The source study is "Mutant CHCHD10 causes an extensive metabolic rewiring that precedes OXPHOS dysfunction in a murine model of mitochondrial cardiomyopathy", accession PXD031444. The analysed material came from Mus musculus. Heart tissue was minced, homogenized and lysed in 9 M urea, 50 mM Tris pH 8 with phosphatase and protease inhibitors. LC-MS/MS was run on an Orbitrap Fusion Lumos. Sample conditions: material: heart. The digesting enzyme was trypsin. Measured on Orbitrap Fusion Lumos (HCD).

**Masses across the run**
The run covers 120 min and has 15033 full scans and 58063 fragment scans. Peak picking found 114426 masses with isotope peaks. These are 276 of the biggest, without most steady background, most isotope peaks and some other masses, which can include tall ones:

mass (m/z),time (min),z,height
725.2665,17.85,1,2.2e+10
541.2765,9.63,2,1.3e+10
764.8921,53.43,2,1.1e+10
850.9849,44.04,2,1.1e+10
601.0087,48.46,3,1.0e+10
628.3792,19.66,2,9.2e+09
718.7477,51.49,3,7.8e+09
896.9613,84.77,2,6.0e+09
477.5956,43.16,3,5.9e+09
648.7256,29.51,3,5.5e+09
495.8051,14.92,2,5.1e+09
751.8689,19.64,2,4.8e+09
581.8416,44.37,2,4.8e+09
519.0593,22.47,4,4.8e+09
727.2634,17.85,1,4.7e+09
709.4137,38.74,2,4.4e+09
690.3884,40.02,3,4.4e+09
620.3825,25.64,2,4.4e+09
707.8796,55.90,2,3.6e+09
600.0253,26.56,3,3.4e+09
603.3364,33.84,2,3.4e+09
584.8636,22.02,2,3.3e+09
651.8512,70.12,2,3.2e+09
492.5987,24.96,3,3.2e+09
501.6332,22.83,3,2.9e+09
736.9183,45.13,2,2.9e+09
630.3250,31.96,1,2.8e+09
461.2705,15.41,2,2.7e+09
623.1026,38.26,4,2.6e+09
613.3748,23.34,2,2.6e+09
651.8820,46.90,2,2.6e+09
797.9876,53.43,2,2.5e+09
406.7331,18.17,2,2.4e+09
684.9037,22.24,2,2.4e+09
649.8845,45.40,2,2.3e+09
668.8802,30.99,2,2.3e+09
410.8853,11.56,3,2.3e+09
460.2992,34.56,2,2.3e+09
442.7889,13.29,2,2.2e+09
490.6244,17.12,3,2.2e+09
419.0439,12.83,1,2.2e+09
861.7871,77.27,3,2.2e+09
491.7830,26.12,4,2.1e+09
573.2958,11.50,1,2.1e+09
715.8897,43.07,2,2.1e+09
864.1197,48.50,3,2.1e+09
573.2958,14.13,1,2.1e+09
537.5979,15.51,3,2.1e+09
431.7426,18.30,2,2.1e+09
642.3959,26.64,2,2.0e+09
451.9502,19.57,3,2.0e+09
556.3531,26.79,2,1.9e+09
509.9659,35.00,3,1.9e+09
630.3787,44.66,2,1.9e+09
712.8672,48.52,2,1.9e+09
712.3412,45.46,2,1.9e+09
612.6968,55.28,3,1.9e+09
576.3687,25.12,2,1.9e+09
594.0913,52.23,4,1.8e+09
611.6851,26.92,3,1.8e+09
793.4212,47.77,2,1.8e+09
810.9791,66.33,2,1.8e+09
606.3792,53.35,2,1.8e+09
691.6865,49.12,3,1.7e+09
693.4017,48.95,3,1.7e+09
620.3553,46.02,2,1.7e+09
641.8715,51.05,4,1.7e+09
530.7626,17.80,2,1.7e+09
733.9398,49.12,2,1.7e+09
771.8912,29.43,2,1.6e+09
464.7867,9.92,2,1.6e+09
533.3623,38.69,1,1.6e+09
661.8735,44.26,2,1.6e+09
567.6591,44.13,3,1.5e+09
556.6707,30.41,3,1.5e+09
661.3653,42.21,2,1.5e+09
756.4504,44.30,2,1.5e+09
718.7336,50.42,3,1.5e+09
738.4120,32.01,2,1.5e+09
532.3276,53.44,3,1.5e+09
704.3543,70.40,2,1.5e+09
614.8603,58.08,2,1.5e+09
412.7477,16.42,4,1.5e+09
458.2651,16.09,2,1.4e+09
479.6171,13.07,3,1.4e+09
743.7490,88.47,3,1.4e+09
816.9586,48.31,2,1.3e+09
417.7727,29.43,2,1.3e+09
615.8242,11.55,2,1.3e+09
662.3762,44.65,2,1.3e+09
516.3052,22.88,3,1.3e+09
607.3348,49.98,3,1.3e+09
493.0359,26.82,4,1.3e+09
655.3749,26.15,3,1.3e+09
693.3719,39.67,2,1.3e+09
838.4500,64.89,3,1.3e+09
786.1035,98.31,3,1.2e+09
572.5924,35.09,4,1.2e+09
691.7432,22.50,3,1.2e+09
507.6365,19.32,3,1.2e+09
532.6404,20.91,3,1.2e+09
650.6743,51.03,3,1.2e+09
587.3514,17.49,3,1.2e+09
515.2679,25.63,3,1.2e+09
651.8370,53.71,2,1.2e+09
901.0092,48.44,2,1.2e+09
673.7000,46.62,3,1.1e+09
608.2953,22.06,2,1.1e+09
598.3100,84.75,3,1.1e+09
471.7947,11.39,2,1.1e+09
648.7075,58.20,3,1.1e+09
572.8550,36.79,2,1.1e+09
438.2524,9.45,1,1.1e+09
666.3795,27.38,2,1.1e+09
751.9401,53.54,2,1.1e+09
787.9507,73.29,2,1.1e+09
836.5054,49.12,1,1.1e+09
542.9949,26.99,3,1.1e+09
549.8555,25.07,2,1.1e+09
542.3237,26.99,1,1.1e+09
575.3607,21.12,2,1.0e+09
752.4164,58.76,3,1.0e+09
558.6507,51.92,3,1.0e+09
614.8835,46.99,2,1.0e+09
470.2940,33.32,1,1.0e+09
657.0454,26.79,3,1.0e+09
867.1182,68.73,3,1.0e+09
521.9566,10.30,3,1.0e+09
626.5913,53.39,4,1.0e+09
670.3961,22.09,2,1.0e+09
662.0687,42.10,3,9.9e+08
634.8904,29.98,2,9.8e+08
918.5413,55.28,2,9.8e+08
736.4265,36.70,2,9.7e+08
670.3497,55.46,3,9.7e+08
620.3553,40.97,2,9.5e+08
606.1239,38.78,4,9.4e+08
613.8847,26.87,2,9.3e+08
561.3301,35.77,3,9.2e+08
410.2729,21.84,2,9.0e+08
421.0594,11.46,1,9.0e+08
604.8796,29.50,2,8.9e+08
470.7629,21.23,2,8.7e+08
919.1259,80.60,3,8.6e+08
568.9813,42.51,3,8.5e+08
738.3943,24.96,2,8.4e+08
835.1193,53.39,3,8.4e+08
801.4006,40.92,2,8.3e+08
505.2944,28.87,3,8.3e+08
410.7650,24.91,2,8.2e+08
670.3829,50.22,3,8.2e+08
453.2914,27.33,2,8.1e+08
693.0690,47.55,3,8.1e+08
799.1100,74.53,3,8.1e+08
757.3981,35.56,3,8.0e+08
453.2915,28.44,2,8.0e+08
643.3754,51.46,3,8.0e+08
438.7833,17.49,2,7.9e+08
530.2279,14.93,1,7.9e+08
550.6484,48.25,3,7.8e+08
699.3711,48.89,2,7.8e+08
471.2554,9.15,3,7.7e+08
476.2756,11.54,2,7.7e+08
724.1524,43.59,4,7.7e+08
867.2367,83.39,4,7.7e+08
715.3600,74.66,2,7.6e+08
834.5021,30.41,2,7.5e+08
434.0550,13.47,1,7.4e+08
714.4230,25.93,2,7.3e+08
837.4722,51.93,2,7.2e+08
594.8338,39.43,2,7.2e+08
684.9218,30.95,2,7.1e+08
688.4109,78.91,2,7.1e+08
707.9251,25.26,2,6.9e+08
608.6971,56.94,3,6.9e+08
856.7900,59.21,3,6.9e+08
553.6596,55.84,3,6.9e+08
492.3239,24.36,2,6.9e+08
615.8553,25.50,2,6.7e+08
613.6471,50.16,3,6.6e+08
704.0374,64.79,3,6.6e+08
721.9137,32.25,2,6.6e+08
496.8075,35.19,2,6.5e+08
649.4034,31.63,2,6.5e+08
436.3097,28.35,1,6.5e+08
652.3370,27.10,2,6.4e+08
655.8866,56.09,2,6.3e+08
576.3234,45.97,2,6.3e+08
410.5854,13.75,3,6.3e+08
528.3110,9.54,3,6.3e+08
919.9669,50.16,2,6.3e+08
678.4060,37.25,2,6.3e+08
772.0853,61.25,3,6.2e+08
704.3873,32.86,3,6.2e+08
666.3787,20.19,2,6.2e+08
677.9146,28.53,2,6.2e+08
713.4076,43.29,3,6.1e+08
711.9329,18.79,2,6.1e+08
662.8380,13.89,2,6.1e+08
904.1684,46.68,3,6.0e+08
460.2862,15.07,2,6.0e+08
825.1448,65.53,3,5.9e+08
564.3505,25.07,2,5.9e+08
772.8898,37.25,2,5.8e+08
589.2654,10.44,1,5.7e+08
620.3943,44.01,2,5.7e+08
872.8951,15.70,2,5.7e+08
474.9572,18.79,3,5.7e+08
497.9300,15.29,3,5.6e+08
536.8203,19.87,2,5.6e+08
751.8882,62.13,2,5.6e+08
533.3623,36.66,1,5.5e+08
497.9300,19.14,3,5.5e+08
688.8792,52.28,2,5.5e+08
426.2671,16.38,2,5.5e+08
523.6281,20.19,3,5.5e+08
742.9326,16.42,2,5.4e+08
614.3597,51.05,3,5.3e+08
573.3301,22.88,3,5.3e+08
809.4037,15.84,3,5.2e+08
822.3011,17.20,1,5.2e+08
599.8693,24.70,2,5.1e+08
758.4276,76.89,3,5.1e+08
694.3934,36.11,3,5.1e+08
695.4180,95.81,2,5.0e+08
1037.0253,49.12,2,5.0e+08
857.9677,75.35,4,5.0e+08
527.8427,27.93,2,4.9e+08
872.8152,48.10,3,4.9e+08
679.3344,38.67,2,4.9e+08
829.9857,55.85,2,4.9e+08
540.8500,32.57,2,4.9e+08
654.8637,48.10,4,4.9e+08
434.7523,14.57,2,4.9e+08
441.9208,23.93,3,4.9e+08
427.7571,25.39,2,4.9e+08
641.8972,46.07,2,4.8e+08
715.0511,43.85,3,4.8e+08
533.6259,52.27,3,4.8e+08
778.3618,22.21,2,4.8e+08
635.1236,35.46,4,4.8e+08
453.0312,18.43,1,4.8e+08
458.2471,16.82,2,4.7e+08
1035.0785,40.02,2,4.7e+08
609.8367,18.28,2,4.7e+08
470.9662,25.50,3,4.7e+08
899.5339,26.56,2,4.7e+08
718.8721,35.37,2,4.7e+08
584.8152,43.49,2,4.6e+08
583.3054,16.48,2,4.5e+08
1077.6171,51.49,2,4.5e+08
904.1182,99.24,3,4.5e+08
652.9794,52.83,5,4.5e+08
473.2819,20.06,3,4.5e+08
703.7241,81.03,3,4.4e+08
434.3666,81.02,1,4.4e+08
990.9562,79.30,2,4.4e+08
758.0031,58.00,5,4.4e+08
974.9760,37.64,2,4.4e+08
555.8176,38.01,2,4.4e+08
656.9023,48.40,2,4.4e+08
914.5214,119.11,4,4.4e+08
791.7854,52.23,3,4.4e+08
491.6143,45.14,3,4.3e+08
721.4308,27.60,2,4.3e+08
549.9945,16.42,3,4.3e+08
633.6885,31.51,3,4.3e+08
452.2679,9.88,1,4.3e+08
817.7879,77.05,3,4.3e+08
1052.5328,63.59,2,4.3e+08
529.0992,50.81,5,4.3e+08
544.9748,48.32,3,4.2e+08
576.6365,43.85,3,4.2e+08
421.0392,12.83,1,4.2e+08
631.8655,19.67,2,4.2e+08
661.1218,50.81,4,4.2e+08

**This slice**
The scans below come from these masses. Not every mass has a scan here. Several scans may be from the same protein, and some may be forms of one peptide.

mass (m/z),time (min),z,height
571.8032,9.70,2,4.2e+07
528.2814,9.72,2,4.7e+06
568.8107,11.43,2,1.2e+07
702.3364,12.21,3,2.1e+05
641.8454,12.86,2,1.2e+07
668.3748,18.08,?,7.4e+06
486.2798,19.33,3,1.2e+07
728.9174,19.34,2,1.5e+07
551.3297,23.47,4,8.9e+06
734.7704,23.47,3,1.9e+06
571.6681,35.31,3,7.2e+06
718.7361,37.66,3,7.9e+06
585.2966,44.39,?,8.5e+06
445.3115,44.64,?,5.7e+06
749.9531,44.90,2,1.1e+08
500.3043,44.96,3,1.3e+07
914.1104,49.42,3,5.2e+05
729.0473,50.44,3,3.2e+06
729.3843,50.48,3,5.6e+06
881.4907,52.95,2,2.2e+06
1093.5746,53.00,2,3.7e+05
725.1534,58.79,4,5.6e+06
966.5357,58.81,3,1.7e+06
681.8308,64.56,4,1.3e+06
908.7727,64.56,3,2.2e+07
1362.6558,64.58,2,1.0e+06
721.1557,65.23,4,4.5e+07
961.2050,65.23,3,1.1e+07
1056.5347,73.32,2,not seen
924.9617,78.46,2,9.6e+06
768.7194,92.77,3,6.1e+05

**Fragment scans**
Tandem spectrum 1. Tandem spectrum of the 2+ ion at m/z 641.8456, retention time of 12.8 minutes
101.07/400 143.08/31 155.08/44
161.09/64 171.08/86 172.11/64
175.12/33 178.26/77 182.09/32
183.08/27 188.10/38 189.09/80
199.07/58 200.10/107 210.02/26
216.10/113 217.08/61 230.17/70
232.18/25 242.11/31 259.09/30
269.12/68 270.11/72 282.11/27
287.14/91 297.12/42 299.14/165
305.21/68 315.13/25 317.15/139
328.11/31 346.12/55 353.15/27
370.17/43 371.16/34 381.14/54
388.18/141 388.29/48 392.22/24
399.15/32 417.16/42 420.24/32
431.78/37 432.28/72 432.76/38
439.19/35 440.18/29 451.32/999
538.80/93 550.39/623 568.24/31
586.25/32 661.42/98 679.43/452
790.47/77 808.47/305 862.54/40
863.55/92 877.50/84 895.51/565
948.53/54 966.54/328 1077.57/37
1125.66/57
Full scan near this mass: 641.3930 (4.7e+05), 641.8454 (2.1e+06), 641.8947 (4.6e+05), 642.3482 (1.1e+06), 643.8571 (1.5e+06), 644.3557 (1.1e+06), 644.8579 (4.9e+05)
Fragment ions:
451.32: y1 +K[TMTpro]
550.39: y2 +V
679.43: y3 +E
808.47: y4 +E
895.51: y5 +S
966.54: y6 +A
189.09: b2 +TS
317.15: b3 +Q
388.18: b4 +A
661.42: y3-H2O
790.47: y4-H2O
877.50: y5-H2O
948.53: y6-H2O
1077.57: y7-NH3
538.80: y7-H2O^2
171.08: b2-H2O
299.14: b3-H2O
370.17: b4-H2O
371.16: b4-NH3
586.25: b6-H2O
161.09: a2
172.11: int(QA-CO)
188.10: int(SQ-CO)
199.07: int(SE-H2O)
200.10: int(QA)
216.10: int(SQ)
217.08: int(SE)
259.09: int(EE)
269.12: int(SQA-H2O)
287.14: int(SQA)
328.11: int(SEE-H2O)
346.12: int(SEE)
417.16: int(ASEE)
101.07: Imm-Q
305.21: intact tag
ID: TSQASEEVK[TMTpro] (confidence 0.99)
Protein: Titin (Ttn, A2ASS6)

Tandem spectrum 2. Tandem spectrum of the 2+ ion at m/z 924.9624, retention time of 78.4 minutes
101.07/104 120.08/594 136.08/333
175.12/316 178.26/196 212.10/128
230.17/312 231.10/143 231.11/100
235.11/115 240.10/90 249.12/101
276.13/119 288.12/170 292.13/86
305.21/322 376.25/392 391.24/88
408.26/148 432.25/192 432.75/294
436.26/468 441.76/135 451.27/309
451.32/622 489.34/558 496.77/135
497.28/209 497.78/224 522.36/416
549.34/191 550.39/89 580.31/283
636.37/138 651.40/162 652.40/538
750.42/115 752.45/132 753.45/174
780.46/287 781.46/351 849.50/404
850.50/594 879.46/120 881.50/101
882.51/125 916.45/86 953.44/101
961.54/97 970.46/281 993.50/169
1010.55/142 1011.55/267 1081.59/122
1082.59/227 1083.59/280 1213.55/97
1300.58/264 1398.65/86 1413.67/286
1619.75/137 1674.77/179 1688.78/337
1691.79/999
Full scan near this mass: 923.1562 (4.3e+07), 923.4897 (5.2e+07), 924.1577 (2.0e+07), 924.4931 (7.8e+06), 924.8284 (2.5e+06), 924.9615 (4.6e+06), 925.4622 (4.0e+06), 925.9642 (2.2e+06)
Fragment ions:
175.12: y1 +R
451.27: y3 +YL
580.31: y4 +E
970.46: y7 +NFE
1213.55: y9 +NE
1300.58: y10 +S
1413.67: y11 +L
436.26: b1 +[TMTpro]-M
549.34: b2 +L
636.37: b3 +S
750.42: b4 +N
879.46: b5 +E
993.50: b6 +N
1398.65: b9 +FEE
953.44: y7-NH3
408.26: a1
916.45: prec-NH3^2
120.08: Imm-F
136.08: Imm-Y
305.21: intact tag
ID: [TMTpro]-MLSNENFEEYLR (confidence 0.99)
Protein: Retinol-binding protein 1 (Rbp1, Q00915)

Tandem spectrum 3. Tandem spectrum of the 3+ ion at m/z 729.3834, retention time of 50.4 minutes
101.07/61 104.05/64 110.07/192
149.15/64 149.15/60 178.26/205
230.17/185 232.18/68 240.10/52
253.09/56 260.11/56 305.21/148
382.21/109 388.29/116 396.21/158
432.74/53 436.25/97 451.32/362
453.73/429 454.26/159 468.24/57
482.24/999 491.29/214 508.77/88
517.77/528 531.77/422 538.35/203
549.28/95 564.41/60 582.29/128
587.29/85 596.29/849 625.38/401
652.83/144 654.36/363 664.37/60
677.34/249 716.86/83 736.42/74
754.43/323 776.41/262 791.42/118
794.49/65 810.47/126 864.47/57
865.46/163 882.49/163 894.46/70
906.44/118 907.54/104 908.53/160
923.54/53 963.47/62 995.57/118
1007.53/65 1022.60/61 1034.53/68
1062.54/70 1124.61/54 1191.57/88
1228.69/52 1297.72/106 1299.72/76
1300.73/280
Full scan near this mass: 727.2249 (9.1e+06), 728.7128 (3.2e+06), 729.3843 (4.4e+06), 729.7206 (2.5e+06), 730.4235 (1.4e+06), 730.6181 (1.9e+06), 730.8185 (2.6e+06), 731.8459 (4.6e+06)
Fragment ions:
451.32: y1 +K[TMTpro]
538.35: y2 +S
625.38: y3 +S
754.43: y4 +E
882.49: y5 +Q
995.57: y6 +L
1124.61: y7 +E
491.29: b1 +[TMTpro]-W
654.36: b2 +Y
791.42: b3 +H
396.21: b3^2
906.44: b4 +N[Deamidated]
453.73: b4^2
963.47: b5 +G
482.24: b5^2
1062.54: b6 +V
531.77: b6^2
1191.57: b7 +E
596.29: b7^2
652.83: b8^2 +L
716.86: b9^2 +Q
736.42: y4-H2O
864.47: y5-H2O
865.46: y5-NH3
432.74: y5-H2O^2
587.29: b7-H2O^2
1034.53: a6
253.09: int(HN[Deamidated])
101.07: Imm-Q
110.07: Imm-H
305.21: intact tag
ID: [TMTpro]-WYHN[Deamidated]GVELQESSK[TMTpro] (confidence 0.99)
Protein: Titin (Ttn, A2ASS6)

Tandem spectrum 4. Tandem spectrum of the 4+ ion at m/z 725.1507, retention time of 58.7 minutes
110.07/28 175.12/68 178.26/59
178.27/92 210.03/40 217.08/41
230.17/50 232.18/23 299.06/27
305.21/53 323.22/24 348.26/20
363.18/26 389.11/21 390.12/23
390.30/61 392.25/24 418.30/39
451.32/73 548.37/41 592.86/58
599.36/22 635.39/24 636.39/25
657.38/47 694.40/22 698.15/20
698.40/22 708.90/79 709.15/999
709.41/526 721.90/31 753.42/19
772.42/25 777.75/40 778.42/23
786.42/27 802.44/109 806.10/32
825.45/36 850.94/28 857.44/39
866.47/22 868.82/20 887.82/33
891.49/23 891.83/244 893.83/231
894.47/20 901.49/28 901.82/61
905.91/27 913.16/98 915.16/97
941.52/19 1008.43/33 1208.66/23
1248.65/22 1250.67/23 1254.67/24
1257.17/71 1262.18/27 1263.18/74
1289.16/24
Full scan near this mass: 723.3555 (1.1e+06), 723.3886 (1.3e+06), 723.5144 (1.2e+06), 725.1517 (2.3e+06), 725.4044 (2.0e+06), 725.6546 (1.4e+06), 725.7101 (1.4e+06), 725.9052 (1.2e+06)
Fragment ions:
175.12: y1 +R
802.44: y7
592.86: y10^2 +LLR
657.38: y11^2 +E
721.90: y12^2 +E
786.42: y13^2 +E
850.94: y14^2 +E
778.42: y17^3 +AEK[TMTpro]
418.30: b1 +[TMTpro]-I
599.36: b5^2
857.44: b9^2
941.52: y8-NH3
390.30: a1
709.15: prec-CH4SO^4
305.21: intact tag
709.41: prec-CH4SO^4 13C
ID: [TMTpro]-IM[Oxidation]AEK[TMTpro]EEEELLRPVTTTQR (confidence 0.90)
Protein: Titin (Ttn, A2ASS6)

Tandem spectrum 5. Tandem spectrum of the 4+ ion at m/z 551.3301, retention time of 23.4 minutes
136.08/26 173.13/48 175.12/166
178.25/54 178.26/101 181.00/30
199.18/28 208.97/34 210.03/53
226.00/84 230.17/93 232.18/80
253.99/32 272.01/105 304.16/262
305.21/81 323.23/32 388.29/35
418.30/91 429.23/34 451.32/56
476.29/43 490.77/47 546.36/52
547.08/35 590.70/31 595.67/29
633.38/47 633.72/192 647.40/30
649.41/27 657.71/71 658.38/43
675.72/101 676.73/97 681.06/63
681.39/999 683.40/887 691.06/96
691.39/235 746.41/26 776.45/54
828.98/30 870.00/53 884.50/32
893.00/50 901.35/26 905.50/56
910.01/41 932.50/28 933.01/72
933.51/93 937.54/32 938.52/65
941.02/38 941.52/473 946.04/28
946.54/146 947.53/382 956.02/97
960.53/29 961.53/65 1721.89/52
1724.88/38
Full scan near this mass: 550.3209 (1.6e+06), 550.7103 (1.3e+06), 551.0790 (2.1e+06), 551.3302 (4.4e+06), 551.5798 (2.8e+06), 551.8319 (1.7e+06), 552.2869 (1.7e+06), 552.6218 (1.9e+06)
Fragment ions:
175.12: y1 +R
304.16: y2 +E
649.41: y5^2 +K[TMTpro]K[TMTpro]E
476.29: y6^3 +E
828.98: y8^2 +TE
893.00: y9^2 +Q
595.67: y9^3
418.30: b1 +[TMTpro]-L
546.36: b2 +Q
647.40: b3 +T
776.45: b4 +E
905.50: b5 +E
590.70: b7^3 +K[TMTpro]K[TMTpro]
633.72: b8^3 +E
676.73: b9^3 +E
884.50: y9-NH3^2
547.08: prec-NH3^4
305.21: intact tag
ID: [TMTpro]-LQTEEK[TMTpro]K[TMTpro]EER (confidence 0.99)
Protein: Titin (Ttn, A2ASS6)

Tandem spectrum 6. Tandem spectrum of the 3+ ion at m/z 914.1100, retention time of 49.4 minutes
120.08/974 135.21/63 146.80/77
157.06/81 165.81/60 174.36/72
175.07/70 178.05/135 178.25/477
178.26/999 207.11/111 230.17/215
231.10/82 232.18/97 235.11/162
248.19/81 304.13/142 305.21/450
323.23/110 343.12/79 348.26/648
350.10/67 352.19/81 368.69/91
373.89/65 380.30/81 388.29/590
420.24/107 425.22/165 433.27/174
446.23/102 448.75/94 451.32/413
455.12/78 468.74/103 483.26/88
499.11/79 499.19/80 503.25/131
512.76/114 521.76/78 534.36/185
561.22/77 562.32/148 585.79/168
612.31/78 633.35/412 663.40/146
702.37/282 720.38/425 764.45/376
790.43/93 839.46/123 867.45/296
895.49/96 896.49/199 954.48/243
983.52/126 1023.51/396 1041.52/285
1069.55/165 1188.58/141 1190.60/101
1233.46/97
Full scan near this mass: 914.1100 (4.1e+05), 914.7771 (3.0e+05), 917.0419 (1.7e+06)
Fragment ions:
451.32: y1 +K[TMTpro]
433.27: b1 +[TMTpro]-Q
562.32: b2 +E
633.35: b3 +A
720.38: b4 +S
867.45: b5 +F
954.48: b6 +S
1041.52: b7 +S
1188.58: b8 +F
895.49: y5-CH4SO
1069.55: y7-CH4SO
702.37: b4-H2O
1023.51: b7-H2O
839.46: a5
120.08: Imm-F
305.21: intact tag
ID: [TMTpro]-QEASFSSFSSSSASSM[Oxidation]TEMK[TMTpro] (confidence 0.65); [TMTpro]-QEASFSSFSSSSASSMTEM[Oxidation]K[TMTpro] (confidence 0.25)
Too few site-determining ions to place the modification firmly.
Protein: Titin (Ttn, A2ASS6)

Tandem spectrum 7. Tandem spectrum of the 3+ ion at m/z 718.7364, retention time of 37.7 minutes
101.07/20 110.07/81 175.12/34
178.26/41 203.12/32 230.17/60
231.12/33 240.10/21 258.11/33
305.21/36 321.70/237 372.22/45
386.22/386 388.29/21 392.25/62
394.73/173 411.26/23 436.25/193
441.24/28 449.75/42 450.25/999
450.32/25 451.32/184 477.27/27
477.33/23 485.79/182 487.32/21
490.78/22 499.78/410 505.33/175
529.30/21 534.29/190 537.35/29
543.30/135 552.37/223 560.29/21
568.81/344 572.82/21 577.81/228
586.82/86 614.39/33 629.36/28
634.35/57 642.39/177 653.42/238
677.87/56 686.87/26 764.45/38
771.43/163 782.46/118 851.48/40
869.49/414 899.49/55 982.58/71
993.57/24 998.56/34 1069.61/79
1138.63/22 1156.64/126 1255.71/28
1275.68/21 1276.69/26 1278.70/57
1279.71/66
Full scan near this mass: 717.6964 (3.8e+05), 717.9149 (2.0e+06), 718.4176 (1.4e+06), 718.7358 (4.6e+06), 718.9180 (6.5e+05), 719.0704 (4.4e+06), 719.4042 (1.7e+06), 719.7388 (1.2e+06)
Fragment ions:
451.32: y1 +K[TMTpro]
552.37: y2 +T
653.42: y3 +T
782.46: y4 +E
869.49: y5 +S
982.58: y6 +I
1069.61: y7 +S
1156.64: y8 +S
1255.71: y9 +V
392.25: b1 +[TMTpro]-S
505.33: b2 +I
642.39: b3 +H
321.70: b3^2
771.43: b4 +E
386.22: b4^2
899.49: b5 +Q
450.25: b5^2
998.56: b6 +V
499.78: b6^2
543.30: b7^2 +S
586.82: b8^2 +S
686.87: b10^2 +IS
764.45: y4-H2O
851.48: y5-H2O
1138.63: y8-H2O
487.32: b2-H2O
441.24: b5-H2O^2
490.78: b6-H2O^2
534.29: b7-H2O^2
577.81: b8-H2O^2
634.35: b9-H2O^2
677.87: b10-H2O^2
477.33: a2
614.39: a3
240.10: int(EQ-H2O)
258.11: int(EQ)
101.07: Imm-Q
110.07: Imm-H
305.21: intact tag
ID: [TMTpro]-SIHEQVSSISETTK[TMTpro] (confidence 0.99)
Protein: Titin (Ttn, A2ASS6)

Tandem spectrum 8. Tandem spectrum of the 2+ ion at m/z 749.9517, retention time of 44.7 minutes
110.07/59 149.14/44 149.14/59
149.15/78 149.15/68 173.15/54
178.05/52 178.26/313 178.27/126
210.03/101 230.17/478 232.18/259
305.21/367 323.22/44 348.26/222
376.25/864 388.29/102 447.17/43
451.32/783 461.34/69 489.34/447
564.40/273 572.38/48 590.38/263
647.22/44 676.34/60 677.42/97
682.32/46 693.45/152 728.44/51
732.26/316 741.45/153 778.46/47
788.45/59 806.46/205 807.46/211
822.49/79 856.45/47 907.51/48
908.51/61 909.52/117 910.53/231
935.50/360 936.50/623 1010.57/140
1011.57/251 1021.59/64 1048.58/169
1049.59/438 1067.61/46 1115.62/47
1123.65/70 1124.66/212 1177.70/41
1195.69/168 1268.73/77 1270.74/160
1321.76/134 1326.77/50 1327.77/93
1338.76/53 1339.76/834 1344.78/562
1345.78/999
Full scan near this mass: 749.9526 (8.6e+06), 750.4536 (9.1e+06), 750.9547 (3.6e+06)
Fragment ions:
451.32: y1 +K[TMTpro]
564.40: y2 +I
693.45: y3 +E
822.49: y4 +E
909.52: y5 +S
1010.57: y6 +T
1123.65: y7 +L
376.25: b1 +[TMTpro]-A
489.34: b2 +L
590.38: b3 +T
677.42: b4 +S
806.46: b5 +E
935.50: b6 +E
1048.58: b7 +I
572.38: b3-H2O
788.45: b5-H2O
348.26: a1
461.34: a2
778.46: a5
447.17: int(TSEE)
305.21: intact tag
807.46: b5 13C
ID: [TMTpro]-ALTSEEIK[TMTpro] (confidence 0.99)
Protein: Titin (Ttn, A2ASS6)

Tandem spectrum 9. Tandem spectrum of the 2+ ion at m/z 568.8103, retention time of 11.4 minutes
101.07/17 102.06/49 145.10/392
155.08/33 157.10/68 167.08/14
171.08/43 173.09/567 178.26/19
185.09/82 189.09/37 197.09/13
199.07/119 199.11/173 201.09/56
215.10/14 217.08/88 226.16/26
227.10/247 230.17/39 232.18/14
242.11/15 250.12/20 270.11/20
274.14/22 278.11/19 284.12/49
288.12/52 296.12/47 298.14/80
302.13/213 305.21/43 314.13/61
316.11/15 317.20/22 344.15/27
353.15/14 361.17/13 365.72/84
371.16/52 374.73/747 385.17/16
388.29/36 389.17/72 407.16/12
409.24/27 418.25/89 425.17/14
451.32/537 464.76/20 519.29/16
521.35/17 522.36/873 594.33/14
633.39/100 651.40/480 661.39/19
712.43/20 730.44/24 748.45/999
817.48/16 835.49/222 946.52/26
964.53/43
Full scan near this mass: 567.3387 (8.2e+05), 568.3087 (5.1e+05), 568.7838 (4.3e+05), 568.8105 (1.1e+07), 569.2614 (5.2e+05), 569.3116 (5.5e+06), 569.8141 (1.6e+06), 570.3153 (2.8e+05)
Fragment ions:
451.32: y1 +K[TMTpro]
522.36: y2 +A
651.40: y3 +E
748.45: y4 +P
374.73: y4^2
835.49: y5 +S
418.25: y5^2
964.53: y6 +E
173.09: b2 +TA
302.13: b3 +E
389.17: b4 +S
633.39: y3-H2O
730.44: y4-H2O
365.72: y4-H2O^2
817.48: y5-H2O
409.24: y5-H2O^2
946.52: y6-H2O
155.08: b2-H2O
284.12: b3-H2O
371.16: b4-H2O
145.10: a2
274.14: a3
361.17: a4
157.10: int(SP-CO)
167.08: int(SP-H2O)
185.09: int(SP)
189.09: int(ES-CO)
199.07: int(ES-H2O)
199.11: int(PE-CO)
201.09: int(AE)
217.08: int(ES)
227.10: int(PE)
270.11: int(AES-H2O)
288.12: int(AES)
296.12: int(ESP-H2O)
298.14: int(PEA)
314.13: int(ESP)
385.17: int(AESP)
102.06: Imm-E
305.21: intact tag
ID: TAESPEAK[TMTpro] (confidence 0.99)
Protein: Titin (Ttn, A2ASS6)

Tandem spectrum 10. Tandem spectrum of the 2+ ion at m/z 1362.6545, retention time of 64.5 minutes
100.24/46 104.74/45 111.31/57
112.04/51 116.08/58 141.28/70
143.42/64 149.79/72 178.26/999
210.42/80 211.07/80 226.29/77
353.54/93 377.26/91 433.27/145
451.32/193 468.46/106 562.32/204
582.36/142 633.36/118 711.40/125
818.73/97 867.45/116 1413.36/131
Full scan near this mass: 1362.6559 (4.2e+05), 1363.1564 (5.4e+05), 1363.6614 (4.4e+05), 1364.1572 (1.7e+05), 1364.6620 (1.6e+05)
Fragment ions:
451.32: y1 +K[TMTpro]
582.36: y2 +M
711.40: y3 +E
433.27: b1 +[TMTpro]-Q
562.32: b2 +E
633.36: b3 +A
867.45: b5 +SF
ID: [TMTpro]-QEASFSSFSSSSASSMTEMK[TMTpro] (confidence 0.90)
Protein: Titin (Ttn, A2ASS6)

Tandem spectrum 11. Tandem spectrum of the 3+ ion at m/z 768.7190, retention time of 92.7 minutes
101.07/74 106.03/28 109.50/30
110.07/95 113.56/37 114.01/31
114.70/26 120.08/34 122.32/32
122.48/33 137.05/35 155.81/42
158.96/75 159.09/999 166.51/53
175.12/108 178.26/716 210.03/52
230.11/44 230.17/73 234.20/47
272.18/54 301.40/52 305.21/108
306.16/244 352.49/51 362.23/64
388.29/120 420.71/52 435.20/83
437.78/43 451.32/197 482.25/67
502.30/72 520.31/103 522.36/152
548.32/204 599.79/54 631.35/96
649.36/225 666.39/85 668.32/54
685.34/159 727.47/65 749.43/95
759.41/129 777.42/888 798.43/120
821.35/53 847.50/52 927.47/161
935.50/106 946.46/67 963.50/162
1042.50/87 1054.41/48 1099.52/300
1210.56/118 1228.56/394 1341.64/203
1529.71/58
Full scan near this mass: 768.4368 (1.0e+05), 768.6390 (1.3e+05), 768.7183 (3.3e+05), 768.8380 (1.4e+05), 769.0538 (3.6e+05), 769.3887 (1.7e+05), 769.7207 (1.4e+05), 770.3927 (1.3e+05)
Fragment ions:
175.12: y1 +R
306.16: y2 +M
435.20: y3 +E
685.34: y5 +HL
798.43: y6 +L
927.47: y7 +E
1042.50: y8 +D
1099.52: y9 +G
1228.56: y10 +E
1341.64: y11 +I
362.23: b1 +[TMTpro]-G
649.36: b3 +WT
777.42: b4 +Q
963.50: b5 +W
668.32: y5-NH3
1210.56: y10-H2O
631.35: b3-H2O
759.41: b4-H2O
749.43: a4
935.50: a5
230.11: int(TQ)
101.07: Imm-Q
110.07: Imm-H
159.09: Imm-W
305.21: intact tag
ID: [TMTpro]-GWTQWIEGDELHLEMR (confidence 0.99)
Protein: Retinol-binding protein 1 (Rbp1, Q00915)

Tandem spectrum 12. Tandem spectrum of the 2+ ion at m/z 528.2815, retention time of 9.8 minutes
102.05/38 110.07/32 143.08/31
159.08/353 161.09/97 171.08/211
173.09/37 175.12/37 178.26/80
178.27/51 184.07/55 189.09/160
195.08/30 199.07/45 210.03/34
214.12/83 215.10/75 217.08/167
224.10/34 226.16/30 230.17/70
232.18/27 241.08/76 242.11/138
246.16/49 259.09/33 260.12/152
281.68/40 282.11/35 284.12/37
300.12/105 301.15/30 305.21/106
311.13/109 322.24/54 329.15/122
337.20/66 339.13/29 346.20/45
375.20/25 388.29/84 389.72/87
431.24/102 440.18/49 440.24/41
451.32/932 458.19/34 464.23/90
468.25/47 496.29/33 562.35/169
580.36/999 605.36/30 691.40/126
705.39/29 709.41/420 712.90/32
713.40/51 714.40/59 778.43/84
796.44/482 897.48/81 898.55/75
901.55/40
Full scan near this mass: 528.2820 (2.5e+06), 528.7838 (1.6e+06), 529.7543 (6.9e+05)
Fragment ions:
451.32: y1 +K[TMTpro]
580.36: y2 +E
709.41: y3 +E
796.44: y4 +S
897.48: y5 +T
159.08: b2 +SA
260.12: b3 +T
562.35: y2-H2O
691.40: y3-H2O
778.43: y4-H2O
389.72: y4-H2O^2
440.24: y5-H2O^2
242.11: b3-H2O
329.15: b4-H2O
458.19: b5-H2O
161.09: int(TS-CO)
171.08: int(TS-H2O)
173.09: int(AT)
189.09: int(TS)
199.07: int(SE-H2O)
217.08: int(SE)
241.08: int(EE-H2O)
259.09: int(EE)
102.05: Imm-E
305.21: intact tag
ID: SATSEEK[TMTpro] (confidence 0.98)
Protein: Titin (Ttn, A2ASS6) (or a close relative)

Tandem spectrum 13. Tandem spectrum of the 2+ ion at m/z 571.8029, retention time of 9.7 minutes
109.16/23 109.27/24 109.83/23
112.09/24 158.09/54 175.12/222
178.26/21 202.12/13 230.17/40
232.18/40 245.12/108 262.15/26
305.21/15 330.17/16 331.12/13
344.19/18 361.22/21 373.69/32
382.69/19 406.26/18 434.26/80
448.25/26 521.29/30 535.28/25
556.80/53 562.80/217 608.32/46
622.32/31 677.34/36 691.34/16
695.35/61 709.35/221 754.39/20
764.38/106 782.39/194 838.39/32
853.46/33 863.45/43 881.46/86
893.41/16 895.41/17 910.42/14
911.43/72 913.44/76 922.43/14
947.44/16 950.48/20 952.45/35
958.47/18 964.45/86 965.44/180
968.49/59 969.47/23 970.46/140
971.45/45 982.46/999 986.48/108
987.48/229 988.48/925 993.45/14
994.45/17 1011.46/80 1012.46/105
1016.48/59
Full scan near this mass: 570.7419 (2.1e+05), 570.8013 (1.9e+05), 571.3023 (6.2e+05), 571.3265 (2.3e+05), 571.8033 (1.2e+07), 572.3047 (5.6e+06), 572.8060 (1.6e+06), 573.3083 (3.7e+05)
Fragment ions:
175.12: y1 +R
262.15: y2 +S
361.22: y3 +V
448.25: y4 +S
535.28: y5 +S
622.32: y6 +S
709.35: y7 +S
434.26: b1 +[TMTpro]-E
521.29: b2 +S
608.32: b3 +S
695.35: b4 +S
782.39: b5 +S
881.46: b6 +V
968.49: b7 +S
158.09: y1-NH3
245.12: y2-NH3
344.19: y3-NH3
691.34: y7-H2O
677.34: b4-H2O
764.38: b5-H2O
863.45: b6-H2O
950.48: b7-H2O
406.26: a1
754.39: a5
853.46: a6
562.80: prec-H2O^2
112.09: Imm-R-NH3
305.21: intact tag
ID: [TMTpro]-ESSSSVSR (confidence 0.99)
Protein: Titin (Ttn, A2ASS6)

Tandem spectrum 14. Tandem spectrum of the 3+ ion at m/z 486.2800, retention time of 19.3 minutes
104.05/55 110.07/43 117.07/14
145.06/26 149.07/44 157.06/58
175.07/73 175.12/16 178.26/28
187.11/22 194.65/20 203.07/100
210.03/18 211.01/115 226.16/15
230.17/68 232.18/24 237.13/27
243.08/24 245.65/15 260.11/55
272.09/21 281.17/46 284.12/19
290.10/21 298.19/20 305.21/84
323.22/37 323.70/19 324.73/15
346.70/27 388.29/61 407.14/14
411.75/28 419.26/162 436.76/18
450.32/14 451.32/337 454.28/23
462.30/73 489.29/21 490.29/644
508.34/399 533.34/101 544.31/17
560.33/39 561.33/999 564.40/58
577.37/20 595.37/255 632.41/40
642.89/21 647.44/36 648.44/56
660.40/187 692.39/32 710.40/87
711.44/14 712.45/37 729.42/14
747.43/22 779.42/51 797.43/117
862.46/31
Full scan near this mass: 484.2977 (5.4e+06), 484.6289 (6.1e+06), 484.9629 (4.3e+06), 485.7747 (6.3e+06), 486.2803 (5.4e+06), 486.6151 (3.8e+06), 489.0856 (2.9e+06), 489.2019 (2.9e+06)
Fragment ions:
451.32: y1 +K[TMTpro]
226.16: y1^2
508.34: y2 +G
595.37: y3 +S
298.19: y3^2
710.40: y4 +D
797.43: y5 +S
419.26: b1 +[TMTpro]-N
490.29: b2 +A
561.33: b3 +A
660.40: b4 +V
747.43: b5 +S
862.46: b6 +D
577.37: y3-H2O
692.39: y4-H2O
346.70: y4-H2O^2
779.42: y5-H2O
544.31: b3-NH3
729.42: b5-H2O
462.30: a2
533.34: a3
632.41: a4
117.07: int(SG-CO)
145.06: int(SG)
175.07: int(SD-CO)
187.11: int(VS)
203.07: int(SD)
272.09: int(SDS-H2O)
290.10: int(SDS)
305.21: intact tag
ID: [TMTpro]-NAAVSDSGK[TMTpro] (confidence 0.99)
Protein: Titin (Ttn, A2ASS6)

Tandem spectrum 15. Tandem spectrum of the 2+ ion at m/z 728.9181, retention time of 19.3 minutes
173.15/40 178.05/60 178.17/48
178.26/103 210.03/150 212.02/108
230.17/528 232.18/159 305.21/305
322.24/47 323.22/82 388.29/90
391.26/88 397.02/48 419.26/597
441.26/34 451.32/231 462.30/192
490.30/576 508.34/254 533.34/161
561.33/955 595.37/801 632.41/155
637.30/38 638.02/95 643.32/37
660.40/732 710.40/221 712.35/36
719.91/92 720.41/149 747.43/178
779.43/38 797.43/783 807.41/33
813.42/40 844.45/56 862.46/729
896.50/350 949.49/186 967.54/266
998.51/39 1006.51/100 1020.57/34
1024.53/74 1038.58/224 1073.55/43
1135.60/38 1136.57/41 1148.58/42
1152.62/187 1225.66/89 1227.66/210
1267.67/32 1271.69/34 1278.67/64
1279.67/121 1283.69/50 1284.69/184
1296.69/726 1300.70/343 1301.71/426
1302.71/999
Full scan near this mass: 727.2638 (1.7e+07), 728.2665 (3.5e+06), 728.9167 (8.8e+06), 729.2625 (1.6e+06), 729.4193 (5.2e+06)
Same neutral mass as scan 14, at another charge and at about the same time. Shared peaks include scan 14's b4, b5, b6, y1, y2, y3, y4 and y5.
Fragment ions:
451.32: y1 +K[TMTpro]
508.34: y2 +G
595.37: y3 +S
710.40: y4 +D
797.43: y5 +S
896.50: y6 +V
967.54: y7 +A
1038.58: y8 +A
419.26: b1 +[TMTpro]-N
490.30: b2 +A
561.33: b3 +A
660.40: b4 +V
747.43: b5 +S
862.46: b6 +D
949.49: b7 +S
1006.51: b8 +G
779.43: y5-H2O
1020.57: y8-H2O
844.45: b6-H2O
391.26: a1
462.30: a2
533.34: a3
632.41: a4
719.91: prec-H2O^2
720.41: prec-NH3^2
305.21: intact tag
ID: [TMTpro]-NAAVSDSGK[TMTpro] (confidence 0.99)
Protein: Titin (Ttn, A2ASS6)

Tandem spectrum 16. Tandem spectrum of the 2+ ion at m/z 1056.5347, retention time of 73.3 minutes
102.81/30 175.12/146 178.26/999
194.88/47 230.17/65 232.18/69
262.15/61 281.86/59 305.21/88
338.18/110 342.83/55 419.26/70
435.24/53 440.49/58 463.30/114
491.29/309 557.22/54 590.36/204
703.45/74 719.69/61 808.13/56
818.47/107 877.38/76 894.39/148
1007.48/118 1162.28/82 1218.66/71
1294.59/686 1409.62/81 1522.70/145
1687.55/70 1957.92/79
Fragment ions:
175.12: y1 +R
338.18: y2 +Y
894.39: y7
1007.48: y8 +L
1294.59: y11 +GTE
1409.62: y12 +N[Deamidated]
1522.70: y13 +L
491.29: b1 +[TMTpro]-W
590.36: b2 +V
703.45: b3 +L
818.47: b4 +N[Deamidated]
1218.66: b8
877.38: y7-NH3
463.30: a1
557.22: int(PNSEE)
305.21: intact tag
ID: [TMTpro]-WVLN[Deamidated]GTELPNSEEYR (confidence 0.99)
Protein: Titin (Ttn, A2ASS6)

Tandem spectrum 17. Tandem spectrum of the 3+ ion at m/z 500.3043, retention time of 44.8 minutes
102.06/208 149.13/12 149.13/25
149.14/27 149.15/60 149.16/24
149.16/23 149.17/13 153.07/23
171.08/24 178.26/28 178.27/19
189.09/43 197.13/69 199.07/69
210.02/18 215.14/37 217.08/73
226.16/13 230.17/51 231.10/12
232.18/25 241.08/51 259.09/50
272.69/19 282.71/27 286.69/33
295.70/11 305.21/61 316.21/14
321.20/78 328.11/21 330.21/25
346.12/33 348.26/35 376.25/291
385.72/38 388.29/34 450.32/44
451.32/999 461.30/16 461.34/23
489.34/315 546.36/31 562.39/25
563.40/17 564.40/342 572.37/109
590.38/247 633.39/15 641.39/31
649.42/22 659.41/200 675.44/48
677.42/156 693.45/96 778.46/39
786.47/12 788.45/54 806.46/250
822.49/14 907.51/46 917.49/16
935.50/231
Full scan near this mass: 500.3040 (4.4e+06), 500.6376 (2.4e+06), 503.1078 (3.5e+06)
Same neutral mass as scan 8, in a different charge state and at about the same time. The peaks in common include scan 8's b3, b4, b5, b6, y1, y2, y3 and y4.
Fragment ions:
451.32: y1 +K[TMTpro]
226.16: y1^2
564.40: y2 +I
282.71: y2^2
693.45: y3 +E
822.49: y4 +E
376.25: b1 +[TMTpro]-A
489.34: b2 +L
590.38: b3 +T
677.42: b4 +S
806.46: b5 +E
935.50: b6 +E
675.44: y3-H2O
572.37: b3-H2O
659.41: b4-H2O
788.45: b5-H2O
917.49: b6-H2O
348.26: a1
461.34: a2
562.39: a3
649.42: a4
778.46: a5
907.51: a6
171.08: int(TS-H2O)
189.09: int(TS)
197.13: int(LT-H2O)
199.07: int(SE-H2O)
215.14: int(LT)
217.08: int(SE)
231.10: int(EE-CO)
241.08: int(EE-H2O)
259.09: int(EE)
328.11: int(SEE-H2O)
346.12: int(SEE)
102.06: Imm-E
305.21: intact tag
ID: [TMTpro]-ALTSEEIK[TMTpro] (confidence 0.99)
Protein: Titin (Ttn, A2ASS6)

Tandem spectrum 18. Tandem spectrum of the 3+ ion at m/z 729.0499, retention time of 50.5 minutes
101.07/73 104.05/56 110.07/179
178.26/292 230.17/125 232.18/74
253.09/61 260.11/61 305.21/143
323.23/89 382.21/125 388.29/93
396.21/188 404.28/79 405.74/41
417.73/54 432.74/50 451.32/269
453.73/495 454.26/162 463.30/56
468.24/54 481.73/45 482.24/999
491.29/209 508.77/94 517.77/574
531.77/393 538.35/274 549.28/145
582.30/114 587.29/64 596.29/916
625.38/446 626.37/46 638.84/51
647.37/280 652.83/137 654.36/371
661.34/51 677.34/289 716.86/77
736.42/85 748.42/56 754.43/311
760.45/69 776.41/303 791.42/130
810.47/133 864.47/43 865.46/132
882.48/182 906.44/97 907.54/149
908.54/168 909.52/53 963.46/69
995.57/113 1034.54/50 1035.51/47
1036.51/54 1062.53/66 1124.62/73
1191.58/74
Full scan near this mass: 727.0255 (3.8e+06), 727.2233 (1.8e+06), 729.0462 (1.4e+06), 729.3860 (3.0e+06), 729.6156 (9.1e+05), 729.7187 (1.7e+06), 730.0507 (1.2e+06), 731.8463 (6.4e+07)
Compared with scan 3, this peptide measures about 1.00 Da lighter. Shared peaks include that scan's b3^2, y1, y2, y3, y4, y5, y6 and y7.
Fragment ions:
451.32: y1 +K[TMTpro]
538.35: y2 +S
625.38: y3 +S
754.43: y4 +E
882.48: y5 +Q
995.57: y6 +L
1124.62: y7 +E
491.29: b1 +[TMTpro]-W
654.36: b2 +Y
791.42: b3 +H
396.21: b3^2
736.42: y4-H2O
864.47: y5-H2O
865.46: y5-NH3
432.74: y5-H2O^2
587.29: b7-NH3^2
463.30: a1
626.37: a2
101.07: Imm-Q
110.07: Imm-H
305.21: intact tag
ID: [TMTpro]-WYHNGVELQESSK[TMTpro] (confidence 0.90)
Protein: Titin (Ttn, A2ASS6)

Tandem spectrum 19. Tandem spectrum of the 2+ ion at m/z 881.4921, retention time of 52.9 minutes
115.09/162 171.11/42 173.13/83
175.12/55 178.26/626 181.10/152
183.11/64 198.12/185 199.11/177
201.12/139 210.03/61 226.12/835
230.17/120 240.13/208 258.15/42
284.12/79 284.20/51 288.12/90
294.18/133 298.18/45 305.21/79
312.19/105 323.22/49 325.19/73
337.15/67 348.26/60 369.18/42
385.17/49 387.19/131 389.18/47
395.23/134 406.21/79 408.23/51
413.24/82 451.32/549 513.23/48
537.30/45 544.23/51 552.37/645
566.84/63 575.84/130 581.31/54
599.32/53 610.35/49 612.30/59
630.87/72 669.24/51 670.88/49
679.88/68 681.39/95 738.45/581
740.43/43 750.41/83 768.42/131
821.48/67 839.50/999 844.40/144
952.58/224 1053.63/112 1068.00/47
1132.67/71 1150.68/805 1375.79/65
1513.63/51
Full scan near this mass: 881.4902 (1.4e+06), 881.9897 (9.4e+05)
Fragment ions:
451.32: y1 +K[TMTpro]
552.37: y2 +T
738.45: y3 +W
839.50: y4 +T
952.58: y5 +I
1053.63: y6 +T
1150.68: y7 +P
575.84: y7^2
1375.79: y9 +PQ
201.12: b2 +VT
258.15: b3 +G
387.19: b4 +E
612.30: b6 +PQ
821.48: y4-H2O
1132.67: y7-H2O
566.84: y7-H2O^2
630.87: y8-H2O^2
679.88: y9-NH3^2
183.11: b2-H2O
240.13: b3-H2O
369.18: b4-H2O
173.13: a2
171.11: int(PT-CO)
181.10: int(PT-H2O)
198.12: int(PQ-CO)
199.11: int(PT)
226.12: int(PQ)
284.12: int(GEP)
288.12: int(TGE)
294.18: int(PTI-H2O)
312.19: int(PTI)
385.17: int(TGEP)
389.18: int(TWT)
413.24: int(PTIT)
537.30: int(PQPTI)
599.32: int(PTITW)
305.21: intact tag
ID: VTGEPQPTITWTK[TMTpro] (confidence 0.99)
Protein: Titin (Ttn, A2ASS6)

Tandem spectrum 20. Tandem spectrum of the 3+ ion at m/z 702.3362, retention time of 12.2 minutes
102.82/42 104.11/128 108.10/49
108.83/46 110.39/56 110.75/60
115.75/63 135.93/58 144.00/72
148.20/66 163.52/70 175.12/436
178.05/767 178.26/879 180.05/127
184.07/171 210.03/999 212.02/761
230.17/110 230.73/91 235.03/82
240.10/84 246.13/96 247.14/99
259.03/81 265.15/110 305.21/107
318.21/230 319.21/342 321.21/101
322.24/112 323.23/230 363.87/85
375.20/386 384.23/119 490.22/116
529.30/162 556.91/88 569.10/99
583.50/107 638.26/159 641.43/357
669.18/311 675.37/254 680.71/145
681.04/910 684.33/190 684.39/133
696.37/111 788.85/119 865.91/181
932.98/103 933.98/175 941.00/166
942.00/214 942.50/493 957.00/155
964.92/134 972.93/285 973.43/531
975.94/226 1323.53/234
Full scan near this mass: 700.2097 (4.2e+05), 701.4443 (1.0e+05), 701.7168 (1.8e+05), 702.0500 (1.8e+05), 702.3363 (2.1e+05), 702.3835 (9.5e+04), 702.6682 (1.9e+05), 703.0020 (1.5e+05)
Fragment ions:
175.12: y1 +R
375.20: y3 +AE
490.22: y4 +D
1323.53: y11
788.85: y13^2 +PR
529.30: b2 +[TMTpro]-SH
865.91: b12^2
305.21: intact tag
ID: [TMTpro]-SHPRPAEEYEDDAER (confidence 0.50)
Protein: Titin (Ttn, A2ASS6), if the peptide is right

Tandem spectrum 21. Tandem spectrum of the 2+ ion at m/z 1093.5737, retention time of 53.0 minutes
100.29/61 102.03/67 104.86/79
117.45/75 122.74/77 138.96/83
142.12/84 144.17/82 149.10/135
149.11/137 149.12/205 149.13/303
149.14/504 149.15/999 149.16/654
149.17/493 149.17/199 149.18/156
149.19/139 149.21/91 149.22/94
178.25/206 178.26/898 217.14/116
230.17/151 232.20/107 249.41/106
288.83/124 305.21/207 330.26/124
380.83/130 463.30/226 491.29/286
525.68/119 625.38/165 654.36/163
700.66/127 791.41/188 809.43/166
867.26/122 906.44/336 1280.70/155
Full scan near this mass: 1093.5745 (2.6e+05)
The same neutral mass as scan 3, at another charge, but 3 min later. Recurring here: that scan's b1, b2, b3, b4 and y3.
Fragment ions:
625.38: y3 +SSK[TMTpro]
1280.70: y9
491.29: b1 +[TMTpro]-W
654.36: b2 +Y
791.41: b3 +H
906.44: b4 +N[Deamidated]
463.30: a1
305.21: intact tag
ID: [TMTpro]-WYHN[Deamidated]GVELQESSK[TMTpro] (confidence 0.50)
Protein: Titin (Ttn, A2ASS6), if the peptide is right

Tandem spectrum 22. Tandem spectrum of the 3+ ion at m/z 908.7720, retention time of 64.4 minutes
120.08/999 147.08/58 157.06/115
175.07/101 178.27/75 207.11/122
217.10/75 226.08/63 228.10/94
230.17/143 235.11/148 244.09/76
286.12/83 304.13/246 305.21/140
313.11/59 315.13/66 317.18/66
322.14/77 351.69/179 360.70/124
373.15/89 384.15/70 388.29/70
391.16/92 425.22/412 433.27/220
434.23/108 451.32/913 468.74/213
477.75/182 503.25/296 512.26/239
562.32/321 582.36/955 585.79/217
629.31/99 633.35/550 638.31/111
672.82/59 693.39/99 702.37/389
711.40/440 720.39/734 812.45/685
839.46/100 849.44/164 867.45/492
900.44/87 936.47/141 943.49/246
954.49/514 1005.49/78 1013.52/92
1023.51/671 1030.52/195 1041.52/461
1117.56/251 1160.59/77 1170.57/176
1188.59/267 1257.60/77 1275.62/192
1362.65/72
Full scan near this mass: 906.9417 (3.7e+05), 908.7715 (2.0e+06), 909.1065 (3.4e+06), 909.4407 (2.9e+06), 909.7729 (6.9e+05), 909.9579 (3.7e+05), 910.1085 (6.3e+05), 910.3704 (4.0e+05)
The same neutral mass as scan 10, in a different charge state and at about the same time. The peaks in common include that scan's b1, b2, b3, b5, y1, y2 and y3.
Fragment ions:
451.32: y1 +K[TMTpro]
582.36: y2 +M
711.40: y3 +E
812.45: y4 +T
943.49: y5 +M
1030.52: y6 +S
1117.56: y7 +S
638.31: y9^2 +SA
433.27: b1 +[TMTpro]-Q
562.32: b2 +E
633.35: b3 +A
720.39: b4 +S
867.45: b5 +F
954.49: b6 +S
1041.52: b7 +S
1188.59: b8 +F
1275.62: b9 +S
1362.65: b10 +S
693.39: y3-H2O
585.79: y8-H2O^2
629.31: y9-H2O^2
672.82: y10-H2O^2
702.37: b4-H2O
849.44: b5-H2O
936.47: b6-H2O
1023.51: b7-H2O
1170.57: b8-H2O
1257.60: b9-H2O
839.46: a5
1013.52: a7
1160.59: a8
147.08: int(SS-CO)
157.06: int(SS-H2O)
175.07: int(SS)
207.11: int(SF-CO)
217.10: int(SF-H2O)
235.11: int(SF)
304.13: int(SFS-H2O)
322.14: int(SFS)
120.08: Imm-F
305.21: intact tag
ID: [TMTpro]-QEASFSSFSSSSASSMTEMK[TMTpro] (confidence 0.99)
Protein: Titin (Ttn, A2ASS6)

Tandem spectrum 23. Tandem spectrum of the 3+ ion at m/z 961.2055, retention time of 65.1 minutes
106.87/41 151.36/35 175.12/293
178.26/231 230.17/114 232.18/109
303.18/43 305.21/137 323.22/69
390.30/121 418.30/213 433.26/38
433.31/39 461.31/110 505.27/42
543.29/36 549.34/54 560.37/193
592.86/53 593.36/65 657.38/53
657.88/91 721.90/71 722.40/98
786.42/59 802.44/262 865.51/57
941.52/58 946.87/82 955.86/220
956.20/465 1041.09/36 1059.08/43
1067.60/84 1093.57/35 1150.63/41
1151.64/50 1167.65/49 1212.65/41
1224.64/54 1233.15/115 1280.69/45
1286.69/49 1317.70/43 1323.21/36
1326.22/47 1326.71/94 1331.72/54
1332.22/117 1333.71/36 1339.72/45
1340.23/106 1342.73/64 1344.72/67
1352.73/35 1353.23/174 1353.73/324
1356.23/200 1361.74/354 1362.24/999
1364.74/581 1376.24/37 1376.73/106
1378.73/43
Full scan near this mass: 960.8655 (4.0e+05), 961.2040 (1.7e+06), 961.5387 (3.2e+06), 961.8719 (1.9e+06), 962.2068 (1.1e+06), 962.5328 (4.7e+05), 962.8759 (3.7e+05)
Compared with scan 4, the neutral mass is about 15.98 Da lighter. The peaks in common include that scan's b1, y1, y7, y10^2, y11^2, y12^2 and y13^2.
Fragment ions:
175.12: y1 +R
303.18: y2 +Q
505.27: y4 +TT
802.44: y7 +PVT
592.86: y10^2 +LLR
657.38: y11^2 +E
721.90: y12^2 +E
786.42: y13^2 +E
418.30: b1 +[TMTpro]-I
549.34: b2 +M
941.52: y8-NH3
390.30: a1
305.21: intact tag
593.36: y10^2 13C
722.40: y12^2 13C
ID: [TMTpro]-IMAEK[TMTpro]EEEELLRPVTTTQR (confidence 0.99)
Protein: Titin (Ttn, A2ASS6)

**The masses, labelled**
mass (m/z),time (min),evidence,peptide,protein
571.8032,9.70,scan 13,[TMTpro]-ESSSSVSR,Ttn
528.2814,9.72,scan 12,SATSEEK[TMTpro],Ttn (or a close relative)
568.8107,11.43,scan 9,TAESPEAK[TMTpro],Ttn
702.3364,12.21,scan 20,[TMTpro]-SHPRPAEEYEDDAER (uncertain),"Ttn, if the peptide is right"
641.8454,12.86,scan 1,TSQASEEVK[TMTpro],Ttn
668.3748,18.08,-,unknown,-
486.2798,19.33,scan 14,[TMTpro]-NAAVSDSGK[TMTpro],Ttn
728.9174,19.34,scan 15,[TMTpro]-NAAVSDSGK[TMTpro],Ttn
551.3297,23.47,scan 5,[TMTpro]-LQTEEK[TMTpro]K[TMTpro]EER,Ttn
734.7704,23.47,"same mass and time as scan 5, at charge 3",[TMTpro]-LQTEEK[TMTpro]K[TMTpro]EER,Ttn
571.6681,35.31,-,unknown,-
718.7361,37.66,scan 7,[TMTpro]-SIHEQVSSISETTK[TMTpro],Ttn
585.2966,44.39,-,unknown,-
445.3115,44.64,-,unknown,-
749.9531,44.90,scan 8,[TMTpro]-ALTSEEIK[TMTpro],Ttn
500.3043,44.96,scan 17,[TMTpro]-ALTSEEIK[TMTpro],Ttn
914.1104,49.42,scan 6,[TMTpro]-QEASFSSFSSSSASSM[Oxidation]TEMK[TMTpro] (site uncertain),Ttn
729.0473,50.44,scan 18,[TMTpro]-WYHNGVELQESSK[TMTpro],Ttn
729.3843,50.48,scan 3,[TMTpro]-WYHN[Deamidated]GVELQESSK[TMTpro],Ttn
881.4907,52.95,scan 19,VTGEPQPTITWTK[TMTpro],Ttn
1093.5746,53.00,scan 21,[TMTpro]-WYHN[Deamidated]GVELQESSK[TMTpro] (uncertain),"Ttn, if the peptide is right"
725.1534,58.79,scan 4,[TMTpro]-IM[Oxidation]AEK[TMTpro]EEEELLRPVTTTQR,Ttn
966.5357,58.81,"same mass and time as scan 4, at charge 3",[TMTpro]-IM[Oxidation]AEK[TMTpro]EEEELLRPVTTTQR,Ttn
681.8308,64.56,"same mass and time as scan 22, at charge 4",[TMTpro]-QEASFSSFSSSSASSMTEMK[TMTpro],Ttn
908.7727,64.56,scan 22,[TMTpro]-QEASFSSFSSSSASSMTEMK[TMTpro],Ttn
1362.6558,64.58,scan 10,[TMTpro]-QEASFSSFSSSSASSMTEMK[TMTpro],Ttn
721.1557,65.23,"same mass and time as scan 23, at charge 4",[TMTpro]-IMAEK[TMTpro]EEEELLRPVTTTQR,Ttn
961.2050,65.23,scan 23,[TMTpro]-IMAEK[TMTpro]EEEELLRPVTTTQR,Ttn
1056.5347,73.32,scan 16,[TMTpro]-WVLN[Deamidated]GTELPNSEEYR,Ttn
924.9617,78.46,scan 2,[TMTpro]-MLSNENFEEYLR,Rbp1
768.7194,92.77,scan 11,[TMTpro]-GWTQWIEGDELHLEMR,Rbp1

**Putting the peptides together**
- Scans 1, 3, 4, 5, 6, 7, 8, 9, 10, 12, 13, 14, 15, 16, 17, 18, 19, 22 and 23: 13 peptides of Titin (Ttn, A2ASS6). These scans cover residues 33745-33754, 33985-34003, 34049-34056, 34196-34208, 34327-34333, 34602-34615, 34620-34627, 34664-34676, 34765-34772, 34817-34825, 34859-34873, 34984-34992 and 35049-35068 of its 35213 residues. 1 of the peptides could also come from a close relative. Scans 20 and 21 may belong here too.
- Scans 2 and 11: 2 peptides of Retinol-binding protein 1 (Rbp1, Q00915). These scans cover residues 11-22 and 106-121 of its 135 residues.